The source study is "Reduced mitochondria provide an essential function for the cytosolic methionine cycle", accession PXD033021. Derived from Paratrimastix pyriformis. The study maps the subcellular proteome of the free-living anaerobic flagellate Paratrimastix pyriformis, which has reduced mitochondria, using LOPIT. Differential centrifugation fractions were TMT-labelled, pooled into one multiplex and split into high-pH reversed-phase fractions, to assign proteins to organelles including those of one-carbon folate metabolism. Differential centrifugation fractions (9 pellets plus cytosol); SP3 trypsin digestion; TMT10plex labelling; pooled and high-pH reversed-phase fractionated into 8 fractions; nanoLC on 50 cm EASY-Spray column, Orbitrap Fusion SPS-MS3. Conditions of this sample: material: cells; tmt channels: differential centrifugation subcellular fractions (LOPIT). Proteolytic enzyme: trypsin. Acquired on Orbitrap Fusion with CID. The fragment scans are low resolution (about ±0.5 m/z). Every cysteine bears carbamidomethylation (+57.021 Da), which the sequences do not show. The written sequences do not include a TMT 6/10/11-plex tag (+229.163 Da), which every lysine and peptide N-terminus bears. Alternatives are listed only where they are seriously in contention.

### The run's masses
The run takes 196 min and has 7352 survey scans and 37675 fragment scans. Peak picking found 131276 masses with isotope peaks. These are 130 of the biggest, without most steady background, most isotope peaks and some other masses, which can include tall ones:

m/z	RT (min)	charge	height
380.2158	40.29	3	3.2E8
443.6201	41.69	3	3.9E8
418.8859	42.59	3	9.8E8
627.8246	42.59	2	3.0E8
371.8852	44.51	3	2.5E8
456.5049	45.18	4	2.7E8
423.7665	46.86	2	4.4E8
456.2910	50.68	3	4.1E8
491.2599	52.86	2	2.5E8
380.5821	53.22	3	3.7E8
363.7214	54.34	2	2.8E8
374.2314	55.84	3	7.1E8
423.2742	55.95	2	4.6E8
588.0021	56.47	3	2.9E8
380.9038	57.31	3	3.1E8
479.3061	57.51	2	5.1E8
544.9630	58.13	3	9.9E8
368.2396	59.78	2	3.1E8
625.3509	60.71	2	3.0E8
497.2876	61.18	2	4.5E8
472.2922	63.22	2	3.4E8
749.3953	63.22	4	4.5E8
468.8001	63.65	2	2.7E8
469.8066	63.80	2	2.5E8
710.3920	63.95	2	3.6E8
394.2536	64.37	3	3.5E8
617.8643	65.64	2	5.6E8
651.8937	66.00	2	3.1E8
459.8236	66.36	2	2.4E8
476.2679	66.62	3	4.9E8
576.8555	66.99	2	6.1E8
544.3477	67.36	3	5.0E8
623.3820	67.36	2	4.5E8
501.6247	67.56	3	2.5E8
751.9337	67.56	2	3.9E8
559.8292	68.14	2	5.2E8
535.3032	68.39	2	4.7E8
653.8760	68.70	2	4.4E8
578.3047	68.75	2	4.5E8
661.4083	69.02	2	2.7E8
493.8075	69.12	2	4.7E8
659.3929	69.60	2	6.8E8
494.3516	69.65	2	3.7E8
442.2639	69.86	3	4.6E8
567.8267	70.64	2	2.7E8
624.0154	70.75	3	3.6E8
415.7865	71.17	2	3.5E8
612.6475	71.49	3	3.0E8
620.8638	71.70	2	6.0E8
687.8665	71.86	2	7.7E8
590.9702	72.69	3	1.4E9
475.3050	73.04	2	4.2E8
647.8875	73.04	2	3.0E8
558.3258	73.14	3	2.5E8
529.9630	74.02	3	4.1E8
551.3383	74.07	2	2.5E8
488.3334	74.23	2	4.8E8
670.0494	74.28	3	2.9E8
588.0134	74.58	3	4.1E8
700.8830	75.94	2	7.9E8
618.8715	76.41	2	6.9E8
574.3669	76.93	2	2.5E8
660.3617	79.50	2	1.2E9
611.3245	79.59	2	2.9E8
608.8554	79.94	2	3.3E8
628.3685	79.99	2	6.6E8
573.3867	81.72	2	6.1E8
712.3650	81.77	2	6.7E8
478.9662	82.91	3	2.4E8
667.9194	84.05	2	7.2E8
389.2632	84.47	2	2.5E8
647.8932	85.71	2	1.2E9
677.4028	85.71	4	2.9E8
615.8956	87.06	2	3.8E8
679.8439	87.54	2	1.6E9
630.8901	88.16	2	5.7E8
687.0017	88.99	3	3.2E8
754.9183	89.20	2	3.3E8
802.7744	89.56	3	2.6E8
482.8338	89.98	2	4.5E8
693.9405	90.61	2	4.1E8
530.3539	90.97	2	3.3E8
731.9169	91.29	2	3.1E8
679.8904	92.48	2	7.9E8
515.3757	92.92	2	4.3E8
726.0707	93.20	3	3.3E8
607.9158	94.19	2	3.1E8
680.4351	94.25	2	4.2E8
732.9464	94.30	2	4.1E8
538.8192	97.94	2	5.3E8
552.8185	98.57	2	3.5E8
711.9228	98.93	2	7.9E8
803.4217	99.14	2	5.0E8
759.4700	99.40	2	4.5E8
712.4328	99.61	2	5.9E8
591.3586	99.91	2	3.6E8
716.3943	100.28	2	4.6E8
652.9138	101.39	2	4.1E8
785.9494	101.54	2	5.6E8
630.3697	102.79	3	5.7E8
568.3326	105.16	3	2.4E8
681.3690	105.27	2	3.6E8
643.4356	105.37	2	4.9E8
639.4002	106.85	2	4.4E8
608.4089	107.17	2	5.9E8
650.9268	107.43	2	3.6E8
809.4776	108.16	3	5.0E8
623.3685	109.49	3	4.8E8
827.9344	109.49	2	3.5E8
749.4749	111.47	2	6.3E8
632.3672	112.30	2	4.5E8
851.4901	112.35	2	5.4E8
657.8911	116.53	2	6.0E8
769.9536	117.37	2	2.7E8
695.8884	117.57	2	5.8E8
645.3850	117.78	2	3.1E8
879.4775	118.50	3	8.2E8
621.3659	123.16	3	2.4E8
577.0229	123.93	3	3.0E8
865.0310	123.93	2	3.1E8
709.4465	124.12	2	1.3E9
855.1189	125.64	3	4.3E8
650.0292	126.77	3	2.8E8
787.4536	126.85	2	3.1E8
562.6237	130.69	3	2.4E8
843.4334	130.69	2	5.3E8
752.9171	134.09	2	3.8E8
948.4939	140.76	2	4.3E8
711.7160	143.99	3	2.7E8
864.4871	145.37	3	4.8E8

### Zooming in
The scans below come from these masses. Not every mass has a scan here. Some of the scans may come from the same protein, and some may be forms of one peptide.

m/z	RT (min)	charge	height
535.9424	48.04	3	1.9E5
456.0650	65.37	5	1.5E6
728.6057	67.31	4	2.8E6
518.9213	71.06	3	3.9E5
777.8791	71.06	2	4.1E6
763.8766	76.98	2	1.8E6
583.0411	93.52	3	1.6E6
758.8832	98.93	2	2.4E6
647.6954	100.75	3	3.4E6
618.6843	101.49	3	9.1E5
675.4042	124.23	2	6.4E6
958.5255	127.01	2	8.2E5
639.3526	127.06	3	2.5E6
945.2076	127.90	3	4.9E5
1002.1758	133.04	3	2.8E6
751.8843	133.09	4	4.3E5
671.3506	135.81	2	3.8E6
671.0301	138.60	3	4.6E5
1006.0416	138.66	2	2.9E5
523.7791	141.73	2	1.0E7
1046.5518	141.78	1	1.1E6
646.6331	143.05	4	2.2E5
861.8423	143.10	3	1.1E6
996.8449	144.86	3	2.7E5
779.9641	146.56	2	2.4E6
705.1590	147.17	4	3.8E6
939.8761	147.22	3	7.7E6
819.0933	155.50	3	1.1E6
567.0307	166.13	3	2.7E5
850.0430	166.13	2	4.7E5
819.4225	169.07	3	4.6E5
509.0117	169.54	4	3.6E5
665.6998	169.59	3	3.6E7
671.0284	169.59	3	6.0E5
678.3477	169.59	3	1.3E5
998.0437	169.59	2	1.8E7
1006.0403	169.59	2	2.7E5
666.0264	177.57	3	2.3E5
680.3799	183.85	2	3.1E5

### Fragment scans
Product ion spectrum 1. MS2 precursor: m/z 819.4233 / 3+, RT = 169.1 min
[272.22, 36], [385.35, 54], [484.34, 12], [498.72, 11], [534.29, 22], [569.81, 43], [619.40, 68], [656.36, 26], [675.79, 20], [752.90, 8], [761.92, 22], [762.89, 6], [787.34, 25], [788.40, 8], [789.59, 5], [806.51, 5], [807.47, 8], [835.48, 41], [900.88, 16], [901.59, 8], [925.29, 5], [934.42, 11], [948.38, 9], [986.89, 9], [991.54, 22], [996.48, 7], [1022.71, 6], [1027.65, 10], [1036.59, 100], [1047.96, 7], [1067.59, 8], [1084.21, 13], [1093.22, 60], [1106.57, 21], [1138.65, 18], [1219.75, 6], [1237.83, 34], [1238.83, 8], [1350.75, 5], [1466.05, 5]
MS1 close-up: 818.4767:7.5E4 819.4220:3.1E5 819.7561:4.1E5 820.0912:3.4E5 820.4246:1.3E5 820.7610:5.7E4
Likeliest peptide: YQQEFAAAVLDGFMN[+0.9840]GVLPR, probability 0.95
Ions assigned:
  272.22 y2
  385.35 y3
  484.34 y4
  498.72 b6++
  534.29 b7++
  569.81 b8++
  619.40 b9++
  656.36 y6
  675.79 b10++
  752.90 b12-H2O++
  761.92 b12++
  787.34 y7
  788.40 y7 13C
  835.48 b13++
  900.88 b14++
  934.42 y8
  986.89 b16++
  991.54 y9
  996.48 b6
  1027.65 b17-H2O++
  1036.59 b17++
  1067.59 b7
  1084.21 b18-H2O++
  1093.22 b18++
  1106.57 y10
  1138.65 b8
  1237.83 b9
  1238.83 b9 13C
  1350.75 b10

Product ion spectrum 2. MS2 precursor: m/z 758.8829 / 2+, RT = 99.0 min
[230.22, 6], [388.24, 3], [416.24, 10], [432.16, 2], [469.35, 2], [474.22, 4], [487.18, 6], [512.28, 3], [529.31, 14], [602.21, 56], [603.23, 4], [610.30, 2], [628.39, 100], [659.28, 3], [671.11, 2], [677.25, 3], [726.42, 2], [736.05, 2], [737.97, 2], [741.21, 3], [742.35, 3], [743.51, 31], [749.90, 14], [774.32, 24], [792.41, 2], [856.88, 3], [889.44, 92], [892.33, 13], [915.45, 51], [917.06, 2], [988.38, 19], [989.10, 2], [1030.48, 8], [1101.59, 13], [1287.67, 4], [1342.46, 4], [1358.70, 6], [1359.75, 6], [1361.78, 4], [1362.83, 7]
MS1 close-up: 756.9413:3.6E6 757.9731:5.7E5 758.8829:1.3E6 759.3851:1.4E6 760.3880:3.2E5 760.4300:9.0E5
Likeliest peptide: WADGDDVPSLGR, probability 0.99
Ions assigned:
  388.24 a1
  416.24 b1
  432.16 y4
  469.35 b2-H2O
  487.18 b2
  512.28 y5-NH3
  529.31 y5
  602.21 b3
  603.23 b3 13C
  610.30 y6-H2O
  628.39 y6
  659.28 b4
  726.42 y7-NH3
  743.51 y7
  749.90 precursor-H2O++
  774.32 b5
  889.44 b6
  915.45 y9
  988.38 b7
  1030.48 y10
  1101.59 y11
  1342.46 b11

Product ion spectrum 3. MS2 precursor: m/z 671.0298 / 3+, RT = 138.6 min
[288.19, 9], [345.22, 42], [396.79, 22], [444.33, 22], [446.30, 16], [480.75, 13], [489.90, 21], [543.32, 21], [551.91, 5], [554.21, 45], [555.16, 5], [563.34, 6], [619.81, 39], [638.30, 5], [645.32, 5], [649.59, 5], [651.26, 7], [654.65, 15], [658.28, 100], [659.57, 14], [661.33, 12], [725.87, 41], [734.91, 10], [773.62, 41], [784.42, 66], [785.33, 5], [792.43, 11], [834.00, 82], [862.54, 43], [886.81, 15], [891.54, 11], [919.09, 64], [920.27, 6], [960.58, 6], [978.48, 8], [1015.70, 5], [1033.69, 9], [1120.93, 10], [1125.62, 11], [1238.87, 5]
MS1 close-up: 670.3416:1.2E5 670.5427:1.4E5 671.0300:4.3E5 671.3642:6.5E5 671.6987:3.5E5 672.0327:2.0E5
Likeliest peptide: ETANM[+15.9949]VSFLTEVVGIR, probability 0.99
Ions assigned:
  288.19 y2
  345.22 y3
  396.79 b5++
  444.33 y4
  446.30 b6++
  489.90 b7++
  543.32 y5
  551.91 y10-H2O++
  554.21 b8-H2O++
  563.34 b8++
  619.81 b9++
  645.32 b4
  661.33 b10-H2O++
  725.87 b11-H2O++
  734.91 b11++
  773.62 y7
  784.42 b12++
  792.43 b5
  834.00 b13++
  862.54 b14++
  886.81 y8
  891.54 b6
  919.09 b15++
  960.58 b7-H2O
  978.48 b7
  1015.70 y9-H2O
  1033.69 y9
  1120.93 y10
  1125.62 b8
  1238.87 b9

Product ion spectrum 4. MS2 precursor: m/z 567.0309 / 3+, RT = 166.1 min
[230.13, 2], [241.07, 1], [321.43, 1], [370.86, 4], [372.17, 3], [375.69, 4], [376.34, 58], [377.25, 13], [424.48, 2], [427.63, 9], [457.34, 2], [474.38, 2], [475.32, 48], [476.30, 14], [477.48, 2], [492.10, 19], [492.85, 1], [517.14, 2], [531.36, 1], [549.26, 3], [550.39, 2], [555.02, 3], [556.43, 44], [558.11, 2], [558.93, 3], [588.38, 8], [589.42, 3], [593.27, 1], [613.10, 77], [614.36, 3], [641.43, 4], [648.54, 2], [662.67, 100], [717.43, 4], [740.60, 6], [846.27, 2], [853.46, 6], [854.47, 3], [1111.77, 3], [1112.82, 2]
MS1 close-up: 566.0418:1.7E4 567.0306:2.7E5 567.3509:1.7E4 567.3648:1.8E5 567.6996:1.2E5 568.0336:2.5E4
Likeliest peptide: LVAQVLEELVK, probability 0.99
Ions assigned:
  370.86 b5++
  376.34 y1
  377.25 y1 13C
  427.63 b6++
  475.32 y2
  476.30 y2 13C
  492.10 b7++
  556.43 b8++
  588.38 y3
  589.42 y3 13C
  613.10 b9++
  641.43 b4
  662.67 b10++
  717.43 y4
  740.60 b5
  853.46 b6
  854.47 b6 13C
  1111.77 b8
  1112.82 b8 13C

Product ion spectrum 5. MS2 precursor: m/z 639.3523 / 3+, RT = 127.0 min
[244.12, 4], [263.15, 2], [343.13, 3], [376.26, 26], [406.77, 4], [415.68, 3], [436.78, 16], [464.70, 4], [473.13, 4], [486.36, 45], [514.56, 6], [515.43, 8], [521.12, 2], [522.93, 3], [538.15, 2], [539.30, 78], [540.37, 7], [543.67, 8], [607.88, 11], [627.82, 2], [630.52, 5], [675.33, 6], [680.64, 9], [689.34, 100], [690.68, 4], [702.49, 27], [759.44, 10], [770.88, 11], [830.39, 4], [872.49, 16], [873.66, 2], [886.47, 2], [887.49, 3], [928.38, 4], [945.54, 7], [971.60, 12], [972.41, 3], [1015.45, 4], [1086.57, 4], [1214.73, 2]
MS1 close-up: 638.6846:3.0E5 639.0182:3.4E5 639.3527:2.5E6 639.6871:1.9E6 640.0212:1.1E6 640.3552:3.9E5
Likeliest peptide: AELSELVDQYYK, probability 0.99
Ions assigned:
  376.26 y1
  415.68 y4++
  436.78 b6++
  486.36 b7++
  515.43 a3
  522.93 y6++
  539.30 y2
  540.37 y2 13C
  607.88 b9++
  630.52 b4
  680.64 b10-H2O++
  689.34 b10++
  702.49 y3
  759.44 b5
  770.88 b11++
  830.39 y4
  872.49 b6
  873.66 b6 13C
  945.54 y5
  971.60 b7
  972.41 b7 13C
  1086.57 b8
  1214.73 b9

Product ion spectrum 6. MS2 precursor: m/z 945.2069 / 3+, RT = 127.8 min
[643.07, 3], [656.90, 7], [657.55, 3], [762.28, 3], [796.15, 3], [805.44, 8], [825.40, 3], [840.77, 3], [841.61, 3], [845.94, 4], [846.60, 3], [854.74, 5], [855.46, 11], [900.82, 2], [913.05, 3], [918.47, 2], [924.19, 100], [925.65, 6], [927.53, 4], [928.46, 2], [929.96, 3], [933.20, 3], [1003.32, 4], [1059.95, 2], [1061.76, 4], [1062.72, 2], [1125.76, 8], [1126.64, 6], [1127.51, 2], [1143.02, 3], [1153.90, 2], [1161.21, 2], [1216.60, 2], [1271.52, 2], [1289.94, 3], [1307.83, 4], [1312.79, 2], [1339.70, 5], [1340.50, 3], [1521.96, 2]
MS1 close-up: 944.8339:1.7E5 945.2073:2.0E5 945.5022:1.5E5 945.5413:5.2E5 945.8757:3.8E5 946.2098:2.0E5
Likeliest peptide: AYSPSYGKPLSVPQAIIALM[+15.9949]PR, probability 0.75
Ions assigned:
  805.44 b11++
  855.46 b12++
  1003.32 b15++
  1125.76 y10
  1126.64 y10 13C
  1312.79 b8
  1521.96 y14

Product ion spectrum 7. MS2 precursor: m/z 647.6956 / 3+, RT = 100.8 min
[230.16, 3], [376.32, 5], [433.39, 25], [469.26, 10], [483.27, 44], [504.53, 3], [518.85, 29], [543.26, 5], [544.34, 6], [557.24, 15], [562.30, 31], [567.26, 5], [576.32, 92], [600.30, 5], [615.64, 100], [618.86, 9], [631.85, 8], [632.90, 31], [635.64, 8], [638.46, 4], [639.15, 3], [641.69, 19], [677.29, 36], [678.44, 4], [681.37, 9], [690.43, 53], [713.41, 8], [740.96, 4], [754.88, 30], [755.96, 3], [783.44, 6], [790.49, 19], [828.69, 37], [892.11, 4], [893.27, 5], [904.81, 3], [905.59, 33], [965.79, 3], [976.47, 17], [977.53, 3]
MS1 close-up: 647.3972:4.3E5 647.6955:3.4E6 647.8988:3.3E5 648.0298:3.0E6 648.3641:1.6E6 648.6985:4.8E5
Likeliest peptide: SLLGLDHADLDEGK, probability 0.99
Ions assigned:
  376.32 y1
  433.39 y2
  483.27 b7++
  518.85 b8++
  543.26 b3
  544.34 y3-H2O
  557.24 y8++
  562.30 y3
  576.32 b9++
  600.30 b4
  632.90 b10++
  641.69 precursor-H2O+++
  677.29 y4
  678.44 y4 13C
  681.37 b11-H2O++
  690.43 b11++
  713.41 b5
  754.88 b12++
  783.44 b13++
  790.49 y5
  828.69 b6
  905.59 y6
  965.79 b7
  976.47 y7
  977.53 y7 13C

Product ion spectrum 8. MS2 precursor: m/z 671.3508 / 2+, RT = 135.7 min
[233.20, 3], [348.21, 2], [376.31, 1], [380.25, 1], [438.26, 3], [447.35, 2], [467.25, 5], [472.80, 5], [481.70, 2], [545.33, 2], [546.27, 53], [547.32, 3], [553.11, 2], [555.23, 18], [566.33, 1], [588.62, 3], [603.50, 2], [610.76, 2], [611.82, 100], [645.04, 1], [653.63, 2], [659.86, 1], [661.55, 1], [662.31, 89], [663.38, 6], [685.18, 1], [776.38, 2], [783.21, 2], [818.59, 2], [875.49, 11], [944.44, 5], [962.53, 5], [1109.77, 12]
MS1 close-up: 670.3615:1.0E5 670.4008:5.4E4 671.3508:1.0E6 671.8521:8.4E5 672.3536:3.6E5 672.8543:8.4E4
Likeliest peptide: ETANMVSFLT, probability 0.99
Ions assigned:
  233.20 y2
  380.25 y3
  467.25 y4
  662.31 precursor-H2O++
  776.38 b5
  875.49 b6
  944.44 b7-H2O
  962.53 b7
  1109.77 b8

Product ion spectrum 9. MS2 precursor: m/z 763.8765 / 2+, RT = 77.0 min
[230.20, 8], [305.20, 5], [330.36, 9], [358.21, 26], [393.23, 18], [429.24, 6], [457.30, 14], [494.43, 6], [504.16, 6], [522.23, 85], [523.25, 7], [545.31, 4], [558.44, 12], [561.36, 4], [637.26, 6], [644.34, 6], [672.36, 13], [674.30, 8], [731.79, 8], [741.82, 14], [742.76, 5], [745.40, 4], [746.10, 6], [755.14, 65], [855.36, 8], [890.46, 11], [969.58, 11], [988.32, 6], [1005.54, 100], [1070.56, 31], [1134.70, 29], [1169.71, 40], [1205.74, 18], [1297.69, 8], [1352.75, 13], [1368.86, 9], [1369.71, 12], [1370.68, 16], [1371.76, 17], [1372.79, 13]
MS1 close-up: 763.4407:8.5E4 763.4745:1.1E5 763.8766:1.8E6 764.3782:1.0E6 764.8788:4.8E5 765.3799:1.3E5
Likeliest peptide: QVTNSMDEAFR, probability 0.99
Ions assigned:
  305.20 y2-NH3
  330.36 a1
  358.21 b1
  393.23 y3
  429.24 a2
  457.30 b2
  504.16 y4-H2O
  522.23 y4
  523.25 y4 13C
  558.44 b3
  637.26 y5
  644.34 a4
  672.36 b4
  755.14 precursor-H2O++
  855.36 y7
  890.46 b6
  969.58 y8
  1005.54 b7
  1070.56 y9
  1134.70 b8
  1169.71 y10
  1205.74 b9
  1352.75 b10

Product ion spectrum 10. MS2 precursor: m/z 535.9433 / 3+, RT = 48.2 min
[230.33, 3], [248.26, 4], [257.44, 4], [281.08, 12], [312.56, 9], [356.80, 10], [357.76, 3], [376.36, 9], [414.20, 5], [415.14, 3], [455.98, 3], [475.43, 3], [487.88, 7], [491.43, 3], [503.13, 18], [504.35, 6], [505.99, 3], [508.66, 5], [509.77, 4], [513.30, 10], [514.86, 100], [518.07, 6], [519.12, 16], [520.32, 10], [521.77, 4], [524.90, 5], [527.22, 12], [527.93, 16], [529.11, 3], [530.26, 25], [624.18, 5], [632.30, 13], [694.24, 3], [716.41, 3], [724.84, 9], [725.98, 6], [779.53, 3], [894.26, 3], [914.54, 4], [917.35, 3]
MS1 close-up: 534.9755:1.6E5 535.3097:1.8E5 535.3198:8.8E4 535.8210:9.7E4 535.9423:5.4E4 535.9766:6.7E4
Likeliest peptide: CLEM[+15.9949]N[+0.9840]AQHK, probability 0.95; alternatively CLEM[+15.9949]NAQ[+0.9840]HK, probability 0.05
Same sequence; the site is what is uncertain.
Ions assigned, taking the likeliest candidate:
  356.80 y4++
  376.36 y1
  414.20 y5++
  487.88 y6++
  503.13 b2
  513.30 y2
  530.26 precursor-H2O+++
  632.30 b3
  779.53 b4
  894.26 b5

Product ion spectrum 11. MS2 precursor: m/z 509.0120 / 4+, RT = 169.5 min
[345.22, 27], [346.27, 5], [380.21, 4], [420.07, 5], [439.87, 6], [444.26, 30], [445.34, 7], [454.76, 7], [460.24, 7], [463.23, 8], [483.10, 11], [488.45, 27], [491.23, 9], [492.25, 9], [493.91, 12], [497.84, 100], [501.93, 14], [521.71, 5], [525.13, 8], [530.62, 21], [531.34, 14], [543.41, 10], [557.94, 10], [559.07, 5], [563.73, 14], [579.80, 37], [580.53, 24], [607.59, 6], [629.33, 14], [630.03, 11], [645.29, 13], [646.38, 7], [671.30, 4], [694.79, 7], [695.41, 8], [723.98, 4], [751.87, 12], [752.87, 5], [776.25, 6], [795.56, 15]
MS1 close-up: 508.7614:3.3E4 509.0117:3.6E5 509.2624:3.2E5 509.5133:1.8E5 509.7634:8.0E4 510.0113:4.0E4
Against scan 3, this peptide measures about 21.95 Da heavier. Shared peaks include scan 3's b4, y3, y4 and y5. Moved by the same mass, divided by the ion's charge: scan 3's b12++ to 795.56.
Likeliest peptide: ETANMVSFLTEVVGIR and a calcium ion in place of two protons (+37.947 Da), position not fixed by the fragments, probability 0.90
Ions assigned:
  345.22 y3
  444.26 y4
  445.34 y4 13C
  460.24 b2
  531.34 b3
  543.41 y5
  579.80 y10++
  629.33 y11++
  645.29 b4
  694.79 y12++
  751.87 y13++
  776.25 b5
  795.56 b12++

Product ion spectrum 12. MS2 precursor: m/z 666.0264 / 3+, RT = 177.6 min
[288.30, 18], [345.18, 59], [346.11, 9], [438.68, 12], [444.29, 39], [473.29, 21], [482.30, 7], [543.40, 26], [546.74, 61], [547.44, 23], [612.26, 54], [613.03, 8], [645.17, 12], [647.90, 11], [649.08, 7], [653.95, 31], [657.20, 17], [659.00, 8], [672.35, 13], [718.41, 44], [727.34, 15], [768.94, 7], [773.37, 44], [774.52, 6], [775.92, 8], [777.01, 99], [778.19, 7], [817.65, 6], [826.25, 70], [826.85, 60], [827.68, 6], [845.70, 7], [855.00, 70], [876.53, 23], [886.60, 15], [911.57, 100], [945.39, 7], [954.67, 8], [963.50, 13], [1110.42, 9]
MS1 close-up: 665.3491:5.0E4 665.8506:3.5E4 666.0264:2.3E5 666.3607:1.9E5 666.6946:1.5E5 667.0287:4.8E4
Against scan 3, the neutral mass is about 15.01 Da lighter. Recurring here: that scan's y2, y3, y4, y5, y7 and y8. Moved by the same mass, divided by the ion's charge: that scan's b6 to 876.53, b7 to 963.50, b7++ to 482.30, b8 to 1110.42, b9++ to 612.26.
Likeliest peptide: ETAN[+0.9840]MVSFLTEVVGIR, probability 0.55
Ions assigned:
  288.30 y2
  345.18 y3
  444.29 y4
  482.30 b7++
  543.40 y5
  546.74 b8-H2O++
  612.26 b9++
  653.95 b10-H2O++
  672.35 y6
  718.41 b11-H2O++
  727.34 b11++
  768.94 y14++
  773.37 y7
  774.52 y7 13C
  777.01 b12++
  817.65 b13-H2O++
  826.25 b13++
  855.00 b14++
  876.53 b6
  886.60 y8
  911.57 b15++
  945.39 b7-H2O
  963.50 b7
  1110.42 b8

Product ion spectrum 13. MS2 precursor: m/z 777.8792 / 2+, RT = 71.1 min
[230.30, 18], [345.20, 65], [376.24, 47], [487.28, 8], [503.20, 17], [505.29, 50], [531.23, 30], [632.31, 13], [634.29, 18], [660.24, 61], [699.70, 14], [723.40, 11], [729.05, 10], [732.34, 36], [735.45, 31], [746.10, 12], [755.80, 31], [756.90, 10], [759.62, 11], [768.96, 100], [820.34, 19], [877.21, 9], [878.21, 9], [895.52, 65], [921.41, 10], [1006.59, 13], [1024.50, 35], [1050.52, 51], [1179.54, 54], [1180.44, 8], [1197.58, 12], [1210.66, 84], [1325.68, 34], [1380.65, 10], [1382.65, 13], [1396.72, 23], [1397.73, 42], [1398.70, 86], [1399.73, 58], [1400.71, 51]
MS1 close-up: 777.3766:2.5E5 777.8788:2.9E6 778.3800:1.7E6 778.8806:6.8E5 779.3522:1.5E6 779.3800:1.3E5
Likeliest peptide: DWECTEEK, probability 0.99
Ions assigned:
  345.20 b1
  376.24 y1
  487.28 y2-H2O
  503.20 a2
  505.29 y2
  531.23 b2
  632.31 a3
  634.29 y3
  660.24 b3
  735.45 y4
  768.96 precursor-H2O++
  820.34 b4
  895.52 y5
  921.41 b5
  1024.50 y6
  1050.52 b6
  1179.54 b7
  1180.44 b7 13C
  1210.66 y7

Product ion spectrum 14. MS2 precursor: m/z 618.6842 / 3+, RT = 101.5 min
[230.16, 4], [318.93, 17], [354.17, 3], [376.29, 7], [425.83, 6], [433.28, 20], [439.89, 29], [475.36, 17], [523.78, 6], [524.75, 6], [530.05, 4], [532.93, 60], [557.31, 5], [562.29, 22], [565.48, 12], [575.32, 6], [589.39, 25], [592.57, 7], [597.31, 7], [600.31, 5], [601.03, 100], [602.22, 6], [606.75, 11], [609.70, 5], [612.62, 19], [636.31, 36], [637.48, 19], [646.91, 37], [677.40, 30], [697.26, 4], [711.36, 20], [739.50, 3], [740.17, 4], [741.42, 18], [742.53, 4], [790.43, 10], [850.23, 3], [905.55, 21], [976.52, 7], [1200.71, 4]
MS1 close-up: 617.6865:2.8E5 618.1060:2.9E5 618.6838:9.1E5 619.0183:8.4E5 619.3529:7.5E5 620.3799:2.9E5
Against scan 7, the neutral mass is about 87.03 Da lighter. Recurring here: that scan's y1, y2, y3, y4, y5, y6, y7 and y8++. Moved by the same mass, divided by the ion's charge: scan 7's b6 to 741.42 (b5 here), b7++ to 439.89 (b6++ here), b8++ to 475.36 (b7++ here), b9++ to 532.93 (b8++ here), b10++ to 589.39 (b9++ here).
Likeliest peptide: LLGLDHADLDEGK, probability 0.99
Ions assigned:
  376.29 y1
  433.28 y2
  439.89 b6++
  475.36 b7++
  523.78 b8-H2O++
  532.93 b8++
  557.31 y8++
  562.29 y3
  589.39 b9++
  612.62 precursor-H2O+++
  646.91 b10++
  677.40 y4
  711.36 b11++
  740.17 b12++
  741.42 b5
  742.53 b5 13C
  790.43 y5
  905.55 y6
  976.52 y7

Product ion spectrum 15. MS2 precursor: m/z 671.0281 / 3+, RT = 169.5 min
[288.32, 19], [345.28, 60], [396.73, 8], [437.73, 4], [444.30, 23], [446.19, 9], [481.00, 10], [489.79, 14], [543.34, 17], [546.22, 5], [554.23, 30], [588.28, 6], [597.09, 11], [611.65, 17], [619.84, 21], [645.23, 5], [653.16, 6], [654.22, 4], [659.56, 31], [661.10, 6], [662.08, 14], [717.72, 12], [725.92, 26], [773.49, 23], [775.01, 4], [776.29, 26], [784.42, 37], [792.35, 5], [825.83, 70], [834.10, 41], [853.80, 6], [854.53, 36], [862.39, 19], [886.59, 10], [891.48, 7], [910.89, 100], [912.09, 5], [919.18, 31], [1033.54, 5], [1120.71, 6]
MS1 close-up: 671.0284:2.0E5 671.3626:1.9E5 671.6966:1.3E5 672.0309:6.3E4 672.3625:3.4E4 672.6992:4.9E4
Same precursor as scan 3, but 31 min later. Recurring here: that scan's y2, y3, y4, y5, y7, y8, y9 and y10.
Likeliest peptide: ETANM[+15.9949]VSFLTEVVGIR, probability 0.99
Ions assigned:
  288.32 y2
  345.28 y3
  396.73 b5++
  444.30 y4
  489.79 b7++
  543.34 y5
  554.23 b8-H2O++
  619.84 b9++
  645.23 b4
  725.92 b11-H2O++
  773.49 y7
  776.29 y14++
  784.42 b12++
  792.35 b5
  834.10 b13++
  862.39 b14++
  886.59 y8
  891.48 b6
  919.18 b15++
  1033.54 y9
  1120.71 y10

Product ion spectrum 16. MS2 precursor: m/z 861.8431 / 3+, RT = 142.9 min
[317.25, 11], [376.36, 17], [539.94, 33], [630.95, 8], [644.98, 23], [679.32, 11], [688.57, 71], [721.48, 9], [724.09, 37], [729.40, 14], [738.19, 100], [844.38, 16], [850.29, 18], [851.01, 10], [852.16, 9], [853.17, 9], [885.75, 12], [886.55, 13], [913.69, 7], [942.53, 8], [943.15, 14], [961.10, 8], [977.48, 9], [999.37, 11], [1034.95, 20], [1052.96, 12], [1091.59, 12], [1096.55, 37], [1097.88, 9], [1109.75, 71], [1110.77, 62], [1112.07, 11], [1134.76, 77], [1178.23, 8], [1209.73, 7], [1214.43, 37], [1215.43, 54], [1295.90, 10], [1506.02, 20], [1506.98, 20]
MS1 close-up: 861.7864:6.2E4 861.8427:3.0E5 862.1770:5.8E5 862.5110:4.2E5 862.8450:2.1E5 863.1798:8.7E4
Likeliest peptide: SPSYGKPLSVPQAIIALMPR, probability 0.99
Ions assigned:
  317.25 b1
  539.94 b6++
  644.98 b8++
  688.57 b9++
  721.48 b5
  724.09 y18+++
  729.40 b10-H2O++ or b10-NH3++
  738.19 b10++
  942.53 b14++
  999.37 b15++
  1034.95 b16++
  1091.59 b17++
  1109.75 y10
  1110.77 y10 13C
  1295.90 y12
  1506.02 y14
  1506.98 y14 13C

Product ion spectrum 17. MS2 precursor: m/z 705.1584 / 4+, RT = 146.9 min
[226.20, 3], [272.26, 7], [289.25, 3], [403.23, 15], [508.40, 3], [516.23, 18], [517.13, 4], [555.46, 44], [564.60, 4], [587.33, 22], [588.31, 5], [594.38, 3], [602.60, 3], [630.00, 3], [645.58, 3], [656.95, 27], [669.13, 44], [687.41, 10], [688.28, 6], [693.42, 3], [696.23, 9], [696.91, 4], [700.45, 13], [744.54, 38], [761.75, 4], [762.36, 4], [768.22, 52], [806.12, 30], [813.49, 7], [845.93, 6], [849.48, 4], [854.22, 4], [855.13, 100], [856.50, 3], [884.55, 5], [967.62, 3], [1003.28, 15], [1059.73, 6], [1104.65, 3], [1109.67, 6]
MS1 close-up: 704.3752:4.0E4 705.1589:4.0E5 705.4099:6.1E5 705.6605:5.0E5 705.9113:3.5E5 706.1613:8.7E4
Compared with scan 16, this peptide measures about 234.10 Da heavier. Shared peaks include scan 16's y10. Moved by the same mass, divided by the ion's charge: scan 16's b6++ to 656.95 (b8++ here), b10++ to 855.13 (b12++ here), b14++ to 1059.73 (b16++ here).
Likeliest peptide: AYSPSYGKPLSVPQAIIALMPR, probability 0.90
Ions assigned:
  272.26 y2
  403.23 y3
  516.23 y4
  517.13 y4 13C
  555.46 y10++
  587.33 y5
  588.31 y5 13C
  656.95 b8++
  700.45 y6
  813.49 y7
  855.13 b12++
  884.55 y8
  967.62 b14++
  1003.28 b15++
  1059.73 b16++
  1109.67 y10

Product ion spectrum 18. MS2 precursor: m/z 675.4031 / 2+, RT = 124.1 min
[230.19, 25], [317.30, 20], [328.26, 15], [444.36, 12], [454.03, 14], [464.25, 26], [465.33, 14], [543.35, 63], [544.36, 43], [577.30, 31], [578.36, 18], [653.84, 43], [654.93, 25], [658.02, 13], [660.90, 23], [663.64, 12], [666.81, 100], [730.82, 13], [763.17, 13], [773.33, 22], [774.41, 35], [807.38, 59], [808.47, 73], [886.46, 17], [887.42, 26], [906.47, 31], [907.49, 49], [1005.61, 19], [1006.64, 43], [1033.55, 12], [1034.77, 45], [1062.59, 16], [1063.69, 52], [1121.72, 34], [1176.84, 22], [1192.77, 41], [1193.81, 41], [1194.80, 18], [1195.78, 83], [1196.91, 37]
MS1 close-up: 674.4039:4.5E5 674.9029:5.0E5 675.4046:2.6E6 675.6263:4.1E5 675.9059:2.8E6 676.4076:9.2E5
Relative to scan 15, this peptide measures about 661.27 Da lighter. Shared peaks include scan 15's y4, y5, y7, y8 and y9.
Likeliest peptide: SFLTEVVGIR, probability 0.99
Ions assigned:
  317.30 b1
  444.36 y4
  464.25 b2
  543.35 y5
  577.30 b3
  666.81 precursor-H2O++
  773.33 y7
  807.38 b5
  886.46 y8
  906.47 b6
  1005.61 b7
  1033.55 y9
  1062.59 b8

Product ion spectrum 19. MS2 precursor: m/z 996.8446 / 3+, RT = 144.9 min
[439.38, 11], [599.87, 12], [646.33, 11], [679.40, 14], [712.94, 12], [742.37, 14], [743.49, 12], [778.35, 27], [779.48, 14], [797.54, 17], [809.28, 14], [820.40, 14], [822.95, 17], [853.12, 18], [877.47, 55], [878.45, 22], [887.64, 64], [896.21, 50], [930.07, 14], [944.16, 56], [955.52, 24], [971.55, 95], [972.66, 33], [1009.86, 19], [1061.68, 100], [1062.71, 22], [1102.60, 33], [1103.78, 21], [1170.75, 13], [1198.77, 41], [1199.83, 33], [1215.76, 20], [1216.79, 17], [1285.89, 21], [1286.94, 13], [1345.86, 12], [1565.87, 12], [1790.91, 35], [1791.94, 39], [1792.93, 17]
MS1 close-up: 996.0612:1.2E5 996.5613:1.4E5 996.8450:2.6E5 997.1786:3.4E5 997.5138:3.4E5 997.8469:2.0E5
Likeliest peptide: FGMNVVLAHPEGYELMPEVIETAGR, probability 0.90
Ions assigned:
  439.38 b6++
  599.87 b9++
  646.33 y6
  679.40 b4
  712.94 b11++
  778.35 b5
  779.48 b5 13C
  822.95 b13++
  877.47 b6
  878.45 b6 13C
  887.64 b14++
  896.21 y16++
  944.16 b15++
  955.52 y17-H2O++
  971.55 y9
  972.66 y9 13C
  1009.86 b16++
  1061.68 b8
  1062.71 b8 13C
  1102.60 y10
  1103.78 y10 13C
  1170.75 a9
  1198.77 b9
  1199.83 b9 13C
  1215.76 y11
  1216.79 y11 13C
  1790.91 y16
  1791.94 y16 13C

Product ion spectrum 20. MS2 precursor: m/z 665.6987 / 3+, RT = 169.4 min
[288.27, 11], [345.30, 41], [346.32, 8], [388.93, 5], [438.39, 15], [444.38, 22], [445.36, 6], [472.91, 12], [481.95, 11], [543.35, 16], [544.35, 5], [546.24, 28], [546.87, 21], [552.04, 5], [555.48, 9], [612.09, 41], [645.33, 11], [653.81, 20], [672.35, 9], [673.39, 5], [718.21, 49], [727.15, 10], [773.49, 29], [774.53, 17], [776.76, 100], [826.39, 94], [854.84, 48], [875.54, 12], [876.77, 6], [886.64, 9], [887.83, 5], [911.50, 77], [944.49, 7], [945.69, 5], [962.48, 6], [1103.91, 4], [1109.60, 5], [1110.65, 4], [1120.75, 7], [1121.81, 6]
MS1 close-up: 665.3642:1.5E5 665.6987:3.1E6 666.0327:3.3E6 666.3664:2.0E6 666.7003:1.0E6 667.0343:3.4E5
Compared with scan 15, this peptide measures about 15.99 Da lighter. The peaks in common include scan 15's b4, y2, y3, y4, y5, y7, y8 and y10. Shifted by that mass, divided by the ion's charge: that scan's b5++ to 388.93, b6 to 875.54, b7++ to 481.95, b9++ to 612.09, b12++ to 776.76.
Likeliest peptide: ETANMVSFLTEVVGIR, probability 0.99
Ions assigned:
  288.27 y2
  345.30 y3
  388.93 b5++
  438.39 b6++
  444.38 y4
  445.36 y4 13C
  481.95 b7++
  543.35 y5
  544.35 y5 13C
  546.24 b8-H2O++
  552.04 y10-H2O++
  555.48 b8++
  612.09 b9++
  645.33 b4
  672.35 y6
  673.39 y6 13C
  718.21 b11-H2O++
  727.15 b11++
  773.49 y7
  774.53 y7 13C
  776.76 b12++
  826.39 b13++
  854.84 b14++
  875.54 b6
  886.64 y8
  887.83 y8 13C
  944.49 b7-H2O
  962.48 b7
  1109.60 b8
  1110.65 b8 13C
  1120.75 y10
  1121.81 y10 13C

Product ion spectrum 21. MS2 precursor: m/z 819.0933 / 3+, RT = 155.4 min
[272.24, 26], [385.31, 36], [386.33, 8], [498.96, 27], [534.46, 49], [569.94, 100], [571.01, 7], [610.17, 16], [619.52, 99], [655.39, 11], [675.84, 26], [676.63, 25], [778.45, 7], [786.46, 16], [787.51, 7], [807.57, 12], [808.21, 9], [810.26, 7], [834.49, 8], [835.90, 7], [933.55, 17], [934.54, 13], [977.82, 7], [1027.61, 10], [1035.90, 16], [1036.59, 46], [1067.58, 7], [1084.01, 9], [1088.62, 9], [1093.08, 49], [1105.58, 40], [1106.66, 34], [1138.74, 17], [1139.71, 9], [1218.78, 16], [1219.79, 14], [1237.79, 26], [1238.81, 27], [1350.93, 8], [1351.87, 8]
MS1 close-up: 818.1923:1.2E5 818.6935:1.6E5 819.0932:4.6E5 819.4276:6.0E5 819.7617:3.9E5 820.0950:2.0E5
Compared with scan 1, the neutral mass is about 0.99 Da lighter. Shared peaks include that scan's b8++, b9, b9++, b10, b10++, b13++, y2 and y3.
Likeliest peptide: YQQEFAAAVLDGFMNGVLPR, probability 0.99
Ions assigned:
  272.24 y2
  385.31 y3
  386.33 y3 13C
  498.96 b6++
  534.46 b7++
  569.94 b8++
  610.17 y11++
  619.52 b9++
  655.39 y6
  675.84 b10++
  778.45 b4
  786.46 y7
  787.51 y7 13C
  835.90 b13++
  933.55 y8
  977.82 b16-H2O++
  1035.90 b17++
  1067.58 b7
  1105.58 y10
  1106.66 y10 13C
  1138.74 b8
  1139.71 b8 13C
  1218.78 y11
  1219.79 y11 13C
  1237.79 b9
  1350.93 b10
  1351.87 b10 13C

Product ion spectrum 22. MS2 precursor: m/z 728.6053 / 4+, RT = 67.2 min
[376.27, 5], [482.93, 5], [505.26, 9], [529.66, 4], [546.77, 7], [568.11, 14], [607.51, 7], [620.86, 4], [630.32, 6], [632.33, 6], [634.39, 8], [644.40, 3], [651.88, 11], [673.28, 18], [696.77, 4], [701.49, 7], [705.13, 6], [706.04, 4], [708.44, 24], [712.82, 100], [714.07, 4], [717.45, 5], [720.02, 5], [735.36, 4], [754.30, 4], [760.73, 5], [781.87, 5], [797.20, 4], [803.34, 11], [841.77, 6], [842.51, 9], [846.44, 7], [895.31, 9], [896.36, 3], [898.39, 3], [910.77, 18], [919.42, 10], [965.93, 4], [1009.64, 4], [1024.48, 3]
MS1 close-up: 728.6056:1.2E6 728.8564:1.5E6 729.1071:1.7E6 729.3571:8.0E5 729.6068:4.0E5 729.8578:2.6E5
Relative to scan 13, this peptide measures about 1356.65 Da heavier. Shared peaks include scan 13's y1, y2, y3, y4, y5 and y6.
Likeliest peptide: CLEM[+15.9949]NAQHKDWECTEEK, probability 0.99
Ions assigned:
  376.27 y1
  505.26 y2
  568.11 b10+++
  632.33 b3
  634.39 y3
  673.28 b12+++
  717.45 y4-H2O
  735.36 y4
  803.34 b15+++
  895.31 y5
  896.36 y5 13C
  910.77 y10++
  1024.48 y6

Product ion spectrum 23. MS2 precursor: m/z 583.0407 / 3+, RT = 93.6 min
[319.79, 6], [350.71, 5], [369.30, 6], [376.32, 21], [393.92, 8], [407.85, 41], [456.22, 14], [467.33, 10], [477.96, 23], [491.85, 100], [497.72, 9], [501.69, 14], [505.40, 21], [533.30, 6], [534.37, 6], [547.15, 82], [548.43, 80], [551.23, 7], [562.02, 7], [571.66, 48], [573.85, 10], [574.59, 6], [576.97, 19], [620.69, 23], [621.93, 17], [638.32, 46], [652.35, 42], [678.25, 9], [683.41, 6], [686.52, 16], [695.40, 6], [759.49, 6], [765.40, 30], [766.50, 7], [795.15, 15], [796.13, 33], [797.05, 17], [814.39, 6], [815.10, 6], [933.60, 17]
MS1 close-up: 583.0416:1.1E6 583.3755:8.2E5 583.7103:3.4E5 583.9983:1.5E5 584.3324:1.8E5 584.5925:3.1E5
Likeliest peptide: KLNPALFEK, probability 0.99
Ions assigned:
  350.71 b2++
  376.32 y1
  407.85 b3++
  456.22 b4++
  467.33 y6++
  491.85 b5++
  505.40 y2
  548.43 b6++
  652.35 y3
  686.52 b8++
  765.40 y4
  766.50 y4 13C
  933.60 y6

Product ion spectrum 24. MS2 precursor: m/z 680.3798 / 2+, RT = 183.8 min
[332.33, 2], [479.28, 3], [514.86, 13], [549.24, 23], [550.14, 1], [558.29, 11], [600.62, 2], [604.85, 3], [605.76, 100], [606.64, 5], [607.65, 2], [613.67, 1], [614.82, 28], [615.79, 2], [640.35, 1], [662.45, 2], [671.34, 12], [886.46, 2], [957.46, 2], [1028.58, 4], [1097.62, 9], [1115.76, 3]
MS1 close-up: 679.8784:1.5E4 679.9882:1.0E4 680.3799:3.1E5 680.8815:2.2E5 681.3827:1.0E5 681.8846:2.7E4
Likeliest peptide: FSFQFAASLL, probability 0.90
Ions assigned:
  332.33 y3
  671.34 precursor-H2O++
  886.46 b5
  957.46 b6
  1028.58 b7
  1097.62 b8-H2O
  1115.76 b8

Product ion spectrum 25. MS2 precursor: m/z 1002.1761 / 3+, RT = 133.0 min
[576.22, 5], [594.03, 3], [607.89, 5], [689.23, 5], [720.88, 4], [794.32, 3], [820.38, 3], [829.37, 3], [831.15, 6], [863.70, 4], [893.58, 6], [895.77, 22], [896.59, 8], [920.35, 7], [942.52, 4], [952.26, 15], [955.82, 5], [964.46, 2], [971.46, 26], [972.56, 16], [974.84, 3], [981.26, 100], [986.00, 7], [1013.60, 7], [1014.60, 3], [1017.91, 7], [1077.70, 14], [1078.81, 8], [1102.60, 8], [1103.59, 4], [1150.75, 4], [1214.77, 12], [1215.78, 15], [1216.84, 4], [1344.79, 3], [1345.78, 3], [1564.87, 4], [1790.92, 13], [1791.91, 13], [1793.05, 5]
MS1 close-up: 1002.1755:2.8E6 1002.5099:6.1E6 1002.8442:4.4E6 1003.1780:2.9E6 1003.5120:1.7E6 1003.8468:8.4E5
Compared with scan 19, the neutral mass is about 15.99 Da heavier. Shared peaks include scan 19's y9, y10, y11 and y16. Moved by the same mass, divided by the ion's charge: scan 19's b6 to 893.58, b8 to 1077.70, b9 to 1214.77, b9++ to 607.89, b11++ to 720.88.
Likeliest peptide: FGM[+15.9949]NVVLAHPEGYELMPEVIETAGR, probability 0.90
Ions assigned:
  607.89 b9++
  720.88 b11++
  831.15 b13++
  893.58 b6
  895.77 b14++
  952.26 b15++
  964.46 y17++
  971.46 y9
  972.56 y9 13C
  1077.70 b8
  1078.81 b8 13C
  1102.60 y10
  1103.59 y10 13C
  1214.77 b9
  1215.78 y11
  1216.84 y11 13C
  1344.79 y12
  1345.78 y12 13C
  1564.87 y14
  1790.92 y16
  1791.91 y16 13C

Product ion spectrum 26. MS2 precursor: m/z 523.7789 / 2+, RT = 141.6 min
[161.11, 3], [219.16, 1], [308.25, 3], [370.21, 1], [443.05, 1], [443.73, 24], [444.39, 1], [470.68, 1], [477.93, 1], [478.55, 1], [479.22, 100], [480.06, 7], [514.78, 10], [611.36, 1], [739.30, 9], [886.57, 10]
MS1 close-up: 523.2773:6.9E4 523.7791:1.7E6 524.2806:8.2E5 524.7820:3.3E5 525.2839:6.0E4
Likeliest peptide: FSFQFAA, probability 0.99
Ions assigned:
  161.11 y2
  308.25 y3
  514.78 precursor-H2O++
  611.36 b3
  739.30 b4
  886.57 b5

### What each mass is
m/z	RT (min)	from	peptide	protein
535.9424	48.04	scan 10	CLEM[+15.9949]N[+0.9840]AQHK (site uncertain)	ornithine carbamoyltransferase (M4QW99)
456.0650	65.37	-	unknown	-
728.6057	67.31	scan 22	CLEM[+15.9949]NAQHKDWECTEEK	ornithine carbamoyltransferase (M4QW99)
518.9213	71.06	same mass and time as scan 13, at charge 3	DWECTEEK	ornithine carbamoyltransferase (M4QW99)
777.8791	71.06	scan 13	DWECTEEK	ornithine carbamoyltransferase (M4QW99)
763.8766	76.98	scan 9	QVTNSMDEAFR	ornithine carbamoyltransferase (M4QW99)
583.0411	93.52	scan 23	KLNPALFEK	ornithine carbamoyltransferase (M4QW99)
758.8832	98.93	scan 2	WADGDDVPSLGR	Krr family protein (A0ABQ8UUD5)
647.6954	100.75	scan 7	SLLGLDHADLDEGK	ornithine carbamoyltransferase (M4QW99)
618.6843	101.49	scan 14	LLGLDHADLDEGK	ornithine carbamoyltransferase (M4QW99)
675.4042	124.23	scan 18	SFLTEVVGIR	ornithine carbamoyltransferase (M4QW99)
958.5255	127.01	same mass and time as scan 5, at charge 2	AELSELVDQYYK	Krr family protein (A0ABQ8UUD5)
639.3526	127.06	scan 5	AELSELVDQYYK	Krr family protein (A0ABQ8UUD5)
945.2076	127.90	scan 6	AYSPSYGKPLSVPQAIIALM[+15.9949]PR (uncertain)	ornithine carbamoyltransferase (M4QW99), if the peptide is right
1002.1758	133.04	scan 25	FGM[+15.9949]NVVLAHPEGYELMPEVIETAGR	ornithine carbamoyltransferase (M4QW99)
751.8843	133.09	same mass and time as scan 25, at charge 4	FGM[+15.9949]NVVLAHPEGYELMPEVIETAGR	ornithine carbamoyltransferase (M4QW99)
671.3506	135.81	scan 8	ETANMVSFLT	ornithine carbamoyltransferase (M4QW99)
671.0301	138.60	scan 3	ETANM[+15.9949]VSFLTEVVGIR	ornithine carbamoyltransferase (M4QW99)
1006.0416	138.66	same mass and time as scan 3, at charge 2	ETANM[+15.9949]VSFLTEVVGIR	ornithine carbamoyltransferase (M4QW99)
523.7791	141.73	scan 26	FSFQFAA	ornithine carbamoyltransferase (M4QW99)
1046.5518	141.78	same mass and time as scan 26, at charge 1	FSFQFAA	ornithine carbamoyltransferase (M4QW99)
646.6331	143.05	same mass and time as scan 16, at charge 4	SPSYGKPLSVPQAIIALMPR	ornithine carbamoyltransferase (M4QW99)
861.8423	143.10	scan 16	SPSYGKPLSVPQAIIALMPR	ornithine carbamoyltransferase (M4QW99)
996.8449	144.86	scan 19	FGMNVVLAHPEGYELMPEVIETAGR	ornithine carbamoyltransferase (M4QW99)
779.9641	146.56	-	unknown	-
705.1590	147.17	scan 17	AYSPSYGKPLSVPQAIIALMPR	ornithine carbamoyltransferase (M4QW99)
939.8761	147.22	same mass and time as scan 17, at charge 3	AYSPSYGKPLSVPQAIIALMPR	ornithine carbamoyltransferase (M4QW99)
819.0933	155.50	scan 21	YQQEFAAAVLDGFMNGVLPR	ornithine carbamoyltransferase (M4QW99)
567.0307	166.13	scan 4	LVAQVLEELVK	ornithine carbamoyltransferase (M4QW99)
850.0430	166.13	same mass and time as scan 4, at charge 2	LVAQVLEELVK	ornithine carbamoyltransferase (M4QW99)
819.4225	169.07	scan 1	YQQEFAAAVLDGFMN[+0.9840]GVLPR	ornithine carbamoyltransferase (M4QW99)
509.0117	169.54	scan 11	ETANMVSFLTEVVGIR plus a calcium ion in place of two protons (+37.947 Da), site not determined	ornithine carbamoyltransferase (M4QW99)
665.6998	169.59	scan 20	ETANMVSFLTEVVGIR	ornithine carbamoyltransferase (M4QW99)
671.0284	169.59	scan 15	ETANM[+15.9949]VSFLTEVVGIR	ornithine carbamoyltransferase (M4QW99)
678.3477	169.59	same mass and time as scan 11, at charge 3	ETANMVSFLTEVVGIR with a calcium ion in place of two protons (+37.947 Da) (unlocalised)	ornithine carbamoyltransferase (M4QW99)
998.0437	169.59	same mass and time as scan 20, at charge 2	ETANMVSFLTEVVGIR	ornithine carbamoyltransferase (M4QW99)
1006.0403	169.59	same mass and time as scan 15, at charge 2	ETANM[+15.9949]VSFLTEVVGIR	ornithine carbamoyltransferase (M4QW99)
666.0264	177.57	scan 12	ETAN[+0.9840]MVSFLTEVVGIR (uncertain)	ornithine carbamoyltransferase (M4QW99), if the peptide is right
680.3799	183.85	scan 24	FSFQFAASLL	ornithine carbamoyltransferase (M4QW99)

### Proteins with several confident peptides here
- Scans 1, 3, 4, 7, 8, 9, 10, 11, 13, 14, 15, 16, 17, 18, 19, 20, 21, 22, 23, 24, 25 and 26: 17 peptides of ornithine carbamoyltransferase (PAPYR_676, M4QW99). These scans cover residues 29-37, 55-65, 91-111, 122-137, 148-167, 211-257, 267-277 and 314-330 of its 412 residues. Scans 6 and 12 may belong here too.
- Scans 2 and 5: 2 peptides of Krr family protein (PAPYR_2613, A0ABQ8UUD5). These scans cover residues 305-316 and 552-563 of its 710 residues.